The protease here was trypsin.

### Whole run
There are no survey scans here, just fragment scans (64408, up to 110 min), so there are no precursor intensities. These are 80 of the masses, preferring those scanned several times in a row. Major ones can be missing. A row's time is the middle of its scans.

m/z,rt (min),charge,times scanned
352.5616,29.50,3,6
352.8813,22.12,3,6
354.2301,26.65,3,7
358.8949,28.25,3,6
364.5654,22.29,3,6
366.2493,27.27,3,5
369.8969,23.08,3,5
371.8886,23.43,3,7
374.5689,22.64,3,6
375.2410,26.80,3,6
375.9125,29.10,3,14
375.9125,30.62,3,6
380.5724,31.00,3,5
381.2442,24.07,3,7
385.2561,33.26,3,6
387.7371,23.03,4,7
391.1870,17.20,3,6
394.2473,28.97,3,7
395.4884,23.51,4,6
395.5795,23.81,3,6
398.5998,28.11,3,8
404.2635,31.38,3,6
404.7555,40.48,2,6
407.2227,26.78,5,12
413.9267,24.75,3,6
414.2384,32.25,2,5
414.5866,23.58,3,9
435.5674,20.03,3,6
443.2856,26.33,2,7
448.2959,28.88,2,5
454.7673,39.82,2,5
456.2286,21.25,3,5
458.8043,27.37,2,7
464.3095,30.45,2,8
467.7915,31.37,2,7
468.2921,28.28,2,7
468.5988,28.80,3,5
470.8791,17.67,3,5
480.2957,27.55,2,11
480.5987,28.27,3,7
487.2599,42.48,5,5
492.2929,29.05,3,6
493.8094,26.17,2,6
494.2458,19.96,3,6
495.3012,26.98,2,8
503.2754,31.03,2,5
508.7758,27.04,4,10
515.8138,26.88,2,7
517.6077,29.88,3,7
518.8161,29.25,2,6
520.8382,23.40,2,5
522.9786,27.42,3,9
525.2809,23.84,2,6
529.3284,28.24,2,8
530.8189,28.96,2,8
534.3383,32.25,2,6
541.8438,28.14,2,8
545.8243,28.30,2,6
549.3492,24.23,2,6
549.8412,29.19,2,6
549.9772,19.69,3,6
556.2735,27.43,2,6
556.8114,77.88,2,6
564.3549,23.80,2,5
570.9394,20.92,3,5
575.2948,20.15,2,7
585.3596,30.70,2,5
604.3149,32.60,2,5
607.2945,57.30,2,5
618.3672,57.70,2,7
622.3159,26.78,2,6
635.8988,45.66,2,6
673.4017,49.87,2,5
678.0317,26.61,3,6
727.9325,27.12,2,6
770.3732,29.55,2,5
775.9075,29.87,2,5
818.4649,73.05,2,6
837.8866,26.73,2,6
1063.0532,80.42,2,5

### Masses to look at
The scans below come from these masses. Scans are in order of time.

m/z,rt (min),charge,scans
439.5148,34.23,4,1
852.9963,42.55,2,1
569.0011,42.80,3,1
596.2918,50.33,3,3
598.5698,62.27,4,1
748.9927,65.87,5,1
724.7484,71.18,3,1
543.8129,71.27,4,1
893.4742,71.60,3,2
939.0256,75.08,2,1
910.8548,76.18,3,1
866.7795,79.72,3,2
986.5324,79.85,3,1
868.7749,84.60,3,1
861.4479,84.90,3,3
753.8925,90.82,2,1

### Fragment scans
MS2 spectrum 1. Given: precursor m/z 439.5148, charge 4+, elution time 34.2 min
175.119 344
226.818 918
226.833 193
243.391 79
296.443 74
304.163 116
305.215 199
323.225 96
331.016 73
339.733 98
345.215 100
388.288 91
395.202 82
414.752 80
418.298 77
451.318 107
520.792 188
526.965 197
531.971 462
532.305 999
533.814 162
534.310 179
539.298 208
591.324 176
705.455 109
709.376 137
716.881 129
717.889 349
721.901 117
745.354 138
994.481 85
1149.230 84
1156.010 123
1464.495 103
Rank 1: [TMTpro]-LRDTSAEAK[TMTpro]R (prob. 99%)
Peak labels:
mz,ion
175.119,y1
339.733,y3++
533.814,y7++
591.324,y8++
418.298,b1
345.215,b3++
539.298,b7++
305.215,intact tag

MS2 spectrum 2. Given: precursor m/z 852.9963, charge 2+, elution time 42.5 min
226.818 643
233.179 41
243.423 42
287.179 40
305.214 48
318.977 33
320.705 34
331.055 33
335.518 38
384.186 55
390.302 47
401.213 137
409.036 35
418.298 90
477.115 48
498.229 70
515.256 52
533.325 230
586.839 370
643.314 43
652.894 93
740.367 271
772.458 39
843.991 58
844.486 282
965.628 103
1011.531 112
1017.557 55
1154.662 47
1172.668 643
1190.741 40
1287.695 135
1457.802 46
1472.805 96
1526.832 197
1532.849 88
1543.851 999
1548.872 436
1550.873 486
Rank 1: [TMTpro]-IDK[TMTpro]PGANPER (prob. 99%)
Peak labels:
mz,ion
401.213,y3
515.256,y4
643.314,y6
740.367,y7
1172.668,y8
586.839,y8++
1287.695,y9
418.298,b1
533.325,b2
965.628,b3
1190.741,b6
652.894,b7++
384.186,y3-NH3
498.229,y4-NH3
1154.662,y8-H2O
390.302,a1
843.991,precursor-H2O++
844.486,precursor-NH3++
305.214,intact tag

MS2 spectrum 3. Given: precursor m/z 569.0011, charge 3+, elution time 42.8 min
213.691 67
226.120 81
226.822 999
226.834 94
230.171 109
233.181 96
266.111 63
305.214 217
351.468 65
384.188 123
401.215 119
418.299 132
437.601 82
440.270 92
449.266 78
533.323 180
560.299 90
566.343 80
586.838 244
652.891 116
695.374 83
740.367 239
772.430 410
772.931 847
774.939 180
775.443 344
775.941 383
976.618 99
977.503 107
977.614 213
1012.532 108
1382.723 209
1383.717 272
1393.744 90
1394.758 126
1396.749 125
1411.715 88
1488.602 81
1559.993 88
The same neutral mass as scan 2, at another charge and at about the same time. Recurring here: that scan's b1, b2, b7++, y3, y7 and y8++.
Rank 1: [TMTpro]-IDK[TMTpro]PGANPER (prob. 90%)
Peak labels:
mz,ion
401.215,y3
740.367,y7
586.838,y8++
418.299,b1
533.323,b2
652.891,b7++
384.188,y3-NH3
305.214,intact tag

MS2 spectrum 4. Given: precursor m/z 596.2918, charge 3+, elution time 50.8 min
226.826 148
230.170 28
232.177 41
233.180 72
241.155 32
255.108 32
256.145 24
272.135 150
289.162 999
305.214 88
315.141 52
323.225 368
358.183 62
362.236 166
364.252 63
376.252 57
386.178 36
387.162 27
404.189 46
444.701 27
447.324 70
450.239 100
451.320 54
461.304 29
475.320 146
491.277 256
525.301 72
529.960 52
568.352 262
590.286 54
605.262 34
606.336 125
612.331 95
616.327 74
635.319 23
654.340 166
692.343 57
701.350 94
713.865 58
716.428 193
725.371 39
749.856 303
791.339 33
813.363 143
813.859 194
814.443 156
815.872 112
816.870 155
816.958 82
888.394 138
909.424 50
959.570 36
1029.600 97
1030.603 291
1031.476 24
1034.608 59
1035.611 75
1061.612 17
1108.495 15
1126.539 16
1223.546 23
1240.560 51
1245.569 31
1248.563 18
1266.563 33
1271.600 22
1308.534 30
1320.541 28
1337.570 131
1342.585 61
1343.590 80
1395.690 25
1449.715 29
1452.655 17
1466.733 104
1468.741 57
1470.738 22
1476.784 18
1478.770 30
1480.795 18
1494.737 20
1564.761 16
Rank 1: [TMTpro]-GYSMRPWSNN[Deamidated]NR (prob. 99%)
Peak labels:
mz,ion
289.162,y2
404.189,y3
605.262,y5
791.339,y6
888.394,y7
444.701,y7++
362.236,b1
525.301,b2
612.331,b3
450.239,b5++
635.319,b8++
692.343,b9++
749.856,b10++
272.135,y2-NH3
386.178,y3-H2O
387.162,y3-NH3
590.286,precursor-H2O+++
305.214,intact tag

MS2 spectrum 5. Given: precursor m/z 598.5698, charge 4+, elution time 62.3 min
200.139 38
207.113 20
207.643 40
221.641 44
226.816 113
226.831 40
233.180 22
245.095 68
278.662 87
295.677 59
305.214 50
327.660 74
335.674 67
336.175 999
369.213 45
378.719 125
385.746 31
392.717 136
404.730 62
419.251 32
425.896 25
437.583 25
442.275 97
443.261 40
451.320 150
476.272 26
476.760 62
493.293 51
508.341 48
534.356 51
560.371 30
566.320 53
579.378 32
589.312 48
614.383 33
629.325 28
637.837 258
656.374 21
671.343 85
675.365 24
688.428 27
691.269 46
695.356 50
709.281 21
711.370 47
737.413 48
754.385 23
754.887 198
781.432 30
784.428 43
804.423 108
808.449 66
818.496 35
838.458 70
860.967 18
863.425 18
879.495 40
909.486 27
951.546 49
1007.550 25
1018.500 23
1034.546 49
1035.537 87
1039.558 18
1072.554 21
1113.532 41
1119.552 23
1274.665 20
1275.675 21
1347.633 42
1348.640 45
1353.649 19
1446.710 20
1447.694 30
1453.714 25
Rank 1: [TMTpro]-HNDLVSFPYEDRYK[TMTpro] (prob. 99%)
Peak labels:
mz,ion
451.320,y1
614.383,y2
385.746,y3++
443.261,y4++
589.312,y6++
1274.665,y7
637.837,y7++
711.370,y8++
754.887,y9++
804.423,y10++
860.967,y11++
442.275,b1
221.641,b1++
278.662,b2++
671.343,b3
336.175,b3++
784.428,b4
392.717,b4++
629.325,y7-NH3++
327.660,b3-NH3++
476.760,b6-H2O++
305.214,intact tag
1275.675,y7 isotope

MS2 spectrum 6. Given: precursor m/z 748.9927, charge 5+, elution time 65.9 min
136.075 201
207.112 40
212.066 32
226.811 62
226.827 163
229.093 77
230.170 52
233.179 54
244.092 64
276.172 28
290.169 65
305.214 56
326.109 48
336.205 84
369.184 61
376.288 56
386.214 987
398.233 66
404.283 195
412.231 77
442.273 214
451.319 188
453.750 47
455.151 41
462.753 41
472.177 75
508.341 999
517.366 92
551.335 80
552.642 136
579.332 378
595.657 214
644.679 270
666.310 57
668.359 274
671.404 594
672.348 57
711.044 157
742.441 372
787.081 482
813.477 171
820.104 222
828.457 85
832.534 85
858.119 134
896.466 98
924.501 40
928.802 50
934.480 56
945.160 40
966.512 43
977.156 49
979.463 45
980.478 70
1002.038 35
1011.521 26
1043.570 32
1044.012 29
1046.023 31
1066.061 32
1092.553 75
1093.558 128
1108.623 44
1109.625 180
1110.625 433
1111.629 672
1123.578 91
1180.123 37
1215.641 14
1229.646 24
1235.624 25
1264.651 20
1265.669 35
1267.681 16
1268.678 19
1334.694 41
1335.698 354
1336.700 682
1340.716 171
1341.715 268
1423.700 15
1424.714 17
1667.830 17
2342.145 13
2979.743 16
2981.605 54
Rank 1: not identified

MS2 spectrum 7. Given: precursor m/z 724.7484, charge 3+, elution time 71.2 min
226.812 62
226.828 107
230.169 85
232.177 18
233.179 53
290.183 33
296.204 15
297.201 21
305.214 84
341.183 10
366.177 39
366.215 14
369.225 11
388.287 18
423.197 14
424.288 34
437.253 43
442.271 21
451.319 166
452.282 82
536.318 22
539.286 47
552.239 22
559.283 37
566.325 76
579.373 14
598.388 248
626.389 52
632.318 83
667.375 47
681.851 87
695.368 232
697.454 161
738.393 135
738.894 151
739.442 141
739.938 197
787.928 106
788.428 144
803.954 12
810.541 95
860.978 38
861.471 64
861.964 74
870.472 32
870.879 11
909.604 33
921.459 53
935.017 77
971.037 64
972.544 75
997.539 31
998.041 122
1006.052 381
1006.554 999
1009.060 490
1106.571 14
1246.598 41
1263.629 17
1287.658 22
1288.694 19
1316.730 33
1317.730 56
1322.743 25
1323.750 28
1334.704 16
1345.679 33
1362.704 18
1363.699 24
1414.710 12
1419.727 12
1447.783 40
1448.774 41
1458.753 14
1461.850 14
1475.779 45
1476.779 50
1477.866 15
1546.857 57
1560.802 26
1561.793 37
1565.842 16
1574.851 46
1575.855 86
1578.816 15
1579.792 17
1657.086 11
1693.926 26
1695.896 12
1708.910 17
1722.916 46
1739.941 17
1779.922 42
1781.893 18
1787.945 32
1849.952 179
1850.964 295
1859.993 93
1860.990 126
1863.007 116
Rank 1: [TMTpro]-FNEPERGEVIVFK[TMTpro] (prob. 99%)
Peak labels:
mz,ion
451.319,y1
598.388,y2
697.454,y3
810.541,y4
909.604,y5
626.389,y8++
1477.866,y10
739.442,y10++
803.954,y11++
860.978,y12++
452.282,b1
566.325,b2
695.368,b3
921.459,b5
539.286,b6++
1263.629,b8
632.318,b8++
1362.704,b9
681.851,b9++
1475.779,b10
738.393,b10++
1574.851,b11
787.928,b11++
559.283,b7-NH3++
1246.598,b8-NH3
1345.679,b9-NH3
1458.753,b10-NH3
424.288,a1
667.375,a3
1334.704,a9
1447.783,a10
1546.857,a11
305.214,intact tag
738.894,b10++ isotope
739.938,y10++ isotope
788.428,b11++ isotope
1363.699,b9 isotope
1448.774,a10 isotope
1476.779,b10 isotope
1575.855,b11 isotope

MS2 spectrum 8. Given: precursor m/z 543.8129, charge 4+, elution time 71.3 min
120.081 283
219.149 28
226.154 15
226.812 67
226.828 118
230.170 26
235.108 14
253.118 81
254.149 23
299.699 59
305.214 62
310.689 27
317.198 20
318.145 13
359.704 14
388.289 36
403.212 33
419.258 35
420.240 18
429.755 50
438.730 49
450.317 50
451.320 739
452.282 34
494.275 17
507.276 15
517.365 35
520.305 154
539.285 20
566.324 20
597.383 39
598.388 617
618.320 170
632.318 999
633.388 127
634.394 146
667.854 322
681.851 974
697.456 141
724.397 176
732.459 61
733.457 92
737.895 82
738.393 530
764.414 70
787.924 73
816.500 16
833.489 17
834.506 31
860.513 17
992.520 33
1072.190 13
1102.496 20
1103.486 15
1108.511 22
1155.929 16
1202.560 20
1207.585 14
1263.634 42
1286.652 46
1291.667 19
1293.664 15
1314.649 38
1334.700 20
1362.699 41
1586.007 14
Same neutral mass as scan 7, at another charge and at about the same time. Recurring here: that scan's b8++, b9, b9++, b10++, b11++, y1, y2 and y3.
Rank 1: [TMTpro]-FNEPERGEVIVFK[TMTpro] (prob. 99%)
Peak labels:
mz,ion
451.320,y1
598.388,y2
299.699,y2++
697.456,y3
452.282,b1
566.324,b2
539.285,b6++
1263.634,b8
632.318,b8++
1362.699,b9
681.851,b9++
738.393,b10++
787.924,b11++
1334.700,a9
120.081,imm(F)
305.214,intact tag

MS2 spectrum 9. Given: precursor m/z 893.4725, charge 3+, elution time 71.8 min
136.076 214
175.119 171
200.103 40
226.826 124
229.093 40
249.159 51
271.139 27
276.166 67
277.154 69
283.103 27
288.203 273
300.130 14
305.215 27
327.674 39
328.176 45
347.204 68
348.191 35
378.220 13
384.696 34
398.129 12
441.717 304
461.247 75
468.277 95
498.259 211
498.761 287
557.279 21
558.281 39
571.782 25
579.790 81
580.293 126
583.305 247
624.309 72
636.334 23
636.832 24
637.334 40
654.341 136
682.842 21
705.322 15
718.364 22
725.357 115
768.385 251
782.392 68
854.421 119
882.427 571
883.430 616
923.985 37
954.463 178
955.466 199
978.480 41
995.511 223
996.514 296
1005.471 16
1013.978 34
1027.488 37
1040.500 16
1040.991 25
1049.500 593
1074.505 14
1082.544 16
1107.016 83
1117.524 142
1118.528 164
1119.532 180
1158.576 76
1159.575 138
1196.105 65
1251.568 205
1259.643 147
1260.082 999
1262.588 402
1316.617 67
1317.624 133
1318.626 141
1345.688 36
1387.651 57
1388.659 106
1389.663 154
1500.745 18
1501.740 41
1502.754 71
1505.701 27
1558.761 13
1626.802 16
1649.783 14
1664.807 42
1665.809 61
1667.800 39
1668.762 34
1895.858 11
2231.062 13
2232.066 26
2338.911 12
Rank 1: [TMTpro]-YDANNIYLATFYSETRK[TMTpro] via the M+1 peak (prob. 80%)
Peak labels:
mz,ion
468.277,b1
583.305,b2
654.341,b3
768.385,b4
882.427,b5
995.511,b6
1158.576,b7
636.334,b3-H2O
978.480,b6-NH3
136.076,imm(Y)
305.215,intact tag
637.334,b3-H2O isotope
883.430,b5 isotope
996.514,b6 isotope
1159.575,b7 isotope

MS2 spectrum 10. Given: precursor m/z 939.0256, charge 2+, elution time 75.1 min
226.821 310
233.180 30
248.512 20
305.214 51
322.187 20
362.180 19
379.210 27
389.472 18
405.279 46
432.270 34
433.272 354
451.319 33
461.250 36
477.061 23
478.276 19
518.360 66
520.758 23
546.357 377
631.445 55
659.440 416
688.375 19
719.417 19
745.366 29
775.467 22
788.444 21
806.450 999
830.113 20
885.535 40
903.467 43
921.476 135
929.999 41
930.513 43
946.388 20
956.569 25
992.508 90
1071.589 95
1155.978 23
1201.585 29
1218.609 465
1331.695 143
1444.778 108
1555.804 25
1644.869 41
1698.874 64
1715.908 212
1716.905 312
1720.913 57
Rank 1: [TMTpro]-QILPEAN[Deamidated]SQIVGFR (prob. 99%)
Peak labels:
mz,ion
322.187,y2
379.210,y3
478.276,y4
719.417,y6
806.450,y7
921.476,y8
992.508,y9
1218.609,y11
1331.695,y12
1444.778,y13
433.272,b1
546.357,b2
659.440,b3
885.535,b5
956.569,b6
1071.589,b7
362.180,y3-NH3
788.444,y7-H2O
903.467,y8-H2O
1201.585,y11-NH3
405.279,a1
518.360,a2
631.445,a3
930.513,precursor-NH3++
305.214,intact tag

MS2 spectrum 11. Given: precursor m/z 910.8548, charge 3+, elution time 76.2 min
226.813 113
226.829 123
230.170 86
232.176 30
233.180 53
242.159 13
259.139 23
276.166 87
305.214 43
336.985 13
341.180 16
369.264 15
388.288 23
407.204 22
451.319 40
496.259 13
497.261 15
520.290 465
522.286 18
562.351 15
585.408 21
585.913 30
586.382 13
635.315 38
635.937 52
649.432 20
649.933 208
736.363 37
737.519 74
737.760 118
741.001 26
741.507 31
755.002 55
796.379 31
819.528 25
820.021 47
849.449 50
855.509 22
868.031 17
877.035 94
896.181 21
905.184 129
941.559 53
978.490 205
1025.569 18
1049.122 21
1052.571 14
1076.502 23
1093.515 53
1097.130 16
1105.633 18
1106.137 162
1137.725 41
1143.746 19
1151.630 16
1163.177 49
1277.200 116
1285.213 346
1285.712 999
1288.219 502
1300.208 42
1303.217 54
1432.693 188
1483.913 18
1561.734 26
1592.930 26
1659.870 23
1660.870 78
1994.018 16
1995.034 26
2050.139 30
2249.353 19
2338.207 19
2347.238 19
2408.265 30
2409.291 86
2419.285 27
Rank 1: [TMTpro]-K[TMTpro]K[TMTpro]EPLEDELTDIMTR (prob. 65%); alternatively [TMTpro]-K[TMTpro]K[TMTpro]EPLEDELTDLMTR (prob. 35%)
Peak labels (first sequence):
mz,ion
276.166,y2
407.204,y3
520.290,y4
635.315,y5
736.363,y6
849.449,y7
978.490,y8
1093.515,y9
1432.693,y12
1561.734,y13
1994.018,y14
737.519,b1
369.264,b1++
585.408,b2++
649.933,b3++
755.002,b5++
819.528,b6++
877.035,b7++
941.559,b8++
1106.137,b11++
259.139,y2-NH3
1076.502,y9-NH3
868.031,b7-H2O++
1097.130,b11-H2O++
905.184,precursor-NH3+++
305.214,intact tag
1995.034,y14 isotope

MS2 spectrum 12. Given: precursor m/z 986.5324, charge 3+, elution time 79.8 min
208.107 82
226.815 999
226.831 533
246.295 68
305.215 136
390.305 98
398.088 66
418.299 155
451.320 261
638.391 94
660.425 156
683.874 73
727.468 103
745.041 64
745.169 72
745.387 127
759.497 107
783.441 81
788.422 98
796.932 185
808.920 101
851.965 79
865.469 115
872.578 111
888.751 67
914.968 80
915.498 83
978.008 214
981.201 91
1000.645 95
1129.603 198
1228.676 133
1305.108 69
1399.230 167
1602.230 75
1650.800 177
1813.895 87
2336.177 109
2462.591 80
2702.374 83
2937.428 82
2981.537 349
Rank 1: [TMTpro]-ILEVLQEPDNHHVSAEDLYK[TMTpro] (prob. 99%)
Peak labels:
mz,ion
451.320,y1
727.468,y3
1129.603,y7
1228.676,y8
808.920,y11++
914.968,y13++
418.299,b1
660.425,b3
759.497,b4
872.578,b5
1000.645,b6
796.932,b11++
865.469,b12++
788.422,b11-NH3++
390.305,a1
305.215,intact tag

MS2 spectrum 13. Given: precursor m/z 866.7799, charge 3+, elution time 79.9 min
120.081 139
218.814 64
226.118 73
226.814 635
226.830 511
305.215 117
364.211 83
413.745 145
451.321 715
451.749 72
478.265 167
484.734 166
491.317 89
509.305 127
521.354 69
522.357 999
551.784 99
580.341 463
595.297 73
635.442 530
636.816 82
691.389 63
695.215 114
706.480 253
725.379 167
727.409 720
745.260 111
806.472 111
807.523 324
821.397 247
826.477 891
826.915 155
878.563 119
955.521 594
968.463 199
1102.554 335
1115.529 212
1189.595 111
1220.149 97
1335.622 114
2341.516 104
Rank 1: [TMTpro]-GFAFVEM[Oxidation]STDDEAATAIAK[TMTpro] (prob. 99%)
Peak labels:
mz,ion
451.321,y1
522.357,y2
635.442,y3
706.480,y4
807.523,y5
878.563,y6
509.305,b2
580.341,b3
727.409,b4
826.477,b5
955.521,b6
1102.554,b7
1189.595,b8
120.081,imm(F)
305.215,intact tag

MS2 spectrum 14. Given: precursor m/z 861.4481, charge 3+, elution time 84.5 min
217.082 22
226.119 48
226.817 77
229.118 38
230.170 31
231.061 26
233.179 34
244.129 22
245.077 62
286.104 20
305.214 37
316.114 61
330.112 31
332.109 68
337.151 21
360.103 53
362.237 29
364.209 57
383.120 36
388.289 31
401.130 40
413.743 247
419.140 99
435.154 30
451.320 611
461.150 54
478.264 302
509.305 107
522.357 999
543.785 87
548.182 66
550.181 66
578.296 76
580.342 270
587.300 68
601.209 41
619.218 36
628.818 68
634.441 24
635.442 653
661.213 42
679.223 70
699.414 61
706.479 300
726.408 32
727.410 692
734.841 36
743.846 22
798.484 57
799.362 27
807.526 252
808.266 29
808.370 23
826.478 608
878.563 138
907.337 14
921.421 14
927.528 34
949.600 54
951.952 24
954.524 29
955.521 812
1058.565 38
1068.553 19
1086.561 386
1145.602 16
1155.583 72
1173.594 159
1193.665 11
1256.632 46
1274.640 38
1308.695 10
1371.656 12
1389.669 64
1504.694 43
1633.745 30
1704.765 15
Against scan 13, the neutral mass is about 16.00 Da lighter. The peaks in common include that scan's b5, b6, y1, y2, y3, y4, y5 and y6. Moved by the same mass: scan 13's b7 to 1086.561, b8 to 1173.594.
Rank 1: [TMTpro]-GFAFVEMSTDDEAATAIAK[TMTpro] (prob. 99%)
Peak labels:
mz,ion
451.320,y1
522.357,y2
635.442,y3
706.479,y4
807.526,y5
878.563,y6
949.600,y7
1193.665,y9
1308.695,y10
362.237,b1
509.305,b2
580.342,b3
727.410,b4
826.478,b5
955.521,b6
1086.561,b7
1173.594,b8
1274.640,b9
1389.669,b10
1504.694,b11
1633.745,b12
1704.765,b13
1068.553,b7-H2O
1155.583,b8-H2O
1256.632,b9-H2O
1371.656,b10-H2O
699.414,a4
798.484,a5
927.528,a6
1058.565,a7
1145.602,a8
217.082,int(TD)
226.119,int(AAT-H2O)
229.118,int(VE)
231.061,int(DD)
244.129,int(AAT)
245.077,int(DE)
316.114,int(DEA)
332.109,int(TDD)
360.103,int(DDE)
419.140,int(STDD)
435.154,int(MSTD)
461.150,int(TDDE)
305.214,intact tag

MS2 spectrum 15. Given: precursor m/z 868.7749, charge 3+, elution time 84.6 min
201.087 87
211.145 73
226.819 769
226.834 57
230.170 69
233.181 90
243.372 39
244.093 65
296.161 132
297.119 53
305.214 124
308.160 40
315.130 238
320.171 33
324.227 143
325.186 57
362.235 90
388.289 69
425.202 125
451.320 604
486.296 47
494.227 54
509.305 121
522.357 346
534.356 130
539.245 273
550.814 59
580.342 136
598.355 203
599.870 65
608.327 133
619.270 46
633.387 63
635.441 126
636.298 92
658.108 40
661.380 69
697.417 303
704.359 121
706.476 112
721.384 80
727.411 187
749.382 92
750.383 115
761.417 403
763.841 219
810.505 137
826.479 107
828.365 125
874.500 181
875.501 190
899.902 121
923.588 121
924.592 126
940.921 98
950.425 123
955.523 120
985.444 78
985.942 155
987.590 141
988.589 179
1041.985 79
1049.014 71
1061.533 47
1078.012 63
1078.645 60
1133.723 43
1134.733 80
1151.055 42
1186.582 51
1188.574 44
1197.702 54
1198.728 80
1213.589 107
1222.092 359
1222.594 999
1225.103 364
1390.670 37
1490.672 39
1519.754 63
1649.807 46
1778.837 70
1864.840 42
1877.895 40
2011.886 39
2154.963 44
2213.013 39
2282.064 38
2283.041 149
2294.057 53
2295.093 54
Compared with scan 14, the neutral mass is about 21.98 Da heavier. Recurring here: scan 14's b3, b4, b5, b6, y1, y2, y3 and y4.
Rank 1: [TMTpro]-GFAFVEMSTDDEAATAIAK[TMTpro] plus a sodium ion in place of a proton (+21.982 Da), site not determined (prob. 90%)
Peak labels:
mz,ion
451.320,y1
522.357,y2
635.441,y3
706.476,y4
1078.645,y8
608.327,y9++
1649.807,y13
1778.837,y14
1877.895,y15
362.235,b1
509.305,b2
580.342,b3
727.411,b4
826.479,b5
955.523,b6
305.214,intact tag

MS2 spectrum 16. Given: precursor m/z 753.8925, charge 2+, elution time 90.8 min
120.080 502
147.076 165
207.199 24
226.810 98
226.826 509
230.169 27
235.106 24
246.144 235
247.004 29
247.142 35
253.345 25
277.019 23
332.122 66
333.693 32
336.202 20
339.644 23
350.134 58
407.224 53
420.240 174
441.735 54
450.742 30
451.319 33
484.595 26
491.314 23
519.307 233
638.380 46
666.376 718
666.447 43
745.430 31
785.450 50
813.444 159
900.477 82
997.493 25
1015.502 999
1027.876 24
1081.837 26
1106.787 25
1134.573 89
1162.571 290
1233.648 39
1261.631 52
Rank 1: [TMTpro]-DVFFSDFVVQ (prob. 99%)
Peak labels:
mz,ion
147.076,y1
246.144,y2
420.240,b1
519.307,b2
666.376,b3
813.444,b4
900.477,b5
1015.502,b6
1162.571,b7
1261.631,b8
997.493,b6-H2O
491.314,a2
638.380,a3
785.450,a4
1134.573,a7
1233.648,a8
235.106,int(FS)
247.142,int(VF)
332.122,int(FSD-H2O)
350.134,int(FSD)
120.080,imm(F)

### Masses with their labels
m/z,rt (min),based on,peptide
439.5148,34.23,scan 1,[TMTpro]-LRDTSAEAK[TMTpro]R
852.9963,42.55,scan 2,[TMTpro]-IDK[TMTpro]PGANPER
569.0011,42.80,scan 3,[TMTpro]-IDK[TMTpro]PGANPER
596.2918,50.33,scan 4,[TMTpro]-GYSMRPWSNN[Deamidated]NR
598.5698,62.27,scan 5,[TMTpro]-HNDLVSFPYEDRYK[TMTpro]
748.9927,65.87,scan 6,no label
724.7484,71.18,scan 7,[TMTpro]-FNEPERGEVIVFK[TMTpro]
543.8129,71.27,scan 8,[TMTpro]-FNEPERGEVIVFK[TMTpro]
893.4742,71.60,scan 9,[TMTpro]-YDANNIYLATFYSETRK[TMTpro] via the M+1 peak (uncertain)
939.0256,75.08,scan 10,[TMTpro]-QILPEAN[Deamidated]SQIVGFR
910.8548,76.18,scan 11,[TMTpro]-K[TMTpro]K[TMTpro]EPLEDELTDIMTR (I or L uncertain)
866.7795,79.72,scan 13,[TMTpro]-GFAFVEM[Oxidation]STDDEAATAIAK[TMTpro]
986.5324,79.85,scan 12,[TMTpro]-ILEVLQEPDNHHVSAEDLYK[TMTpro]
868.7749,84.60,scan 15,"[TMTpro]-GFAFVEMSTDDEAATAIAK[TMTpro] and a sodium ion in place of a proton (+21.982 Da), position not fixed by the fragments"
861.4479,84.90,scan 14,[TMTpro]-GFAFVEMSTDDEAATAIAK[TMTpro]
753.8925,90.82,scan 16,[TMTpro]-DVFFSDFVVQ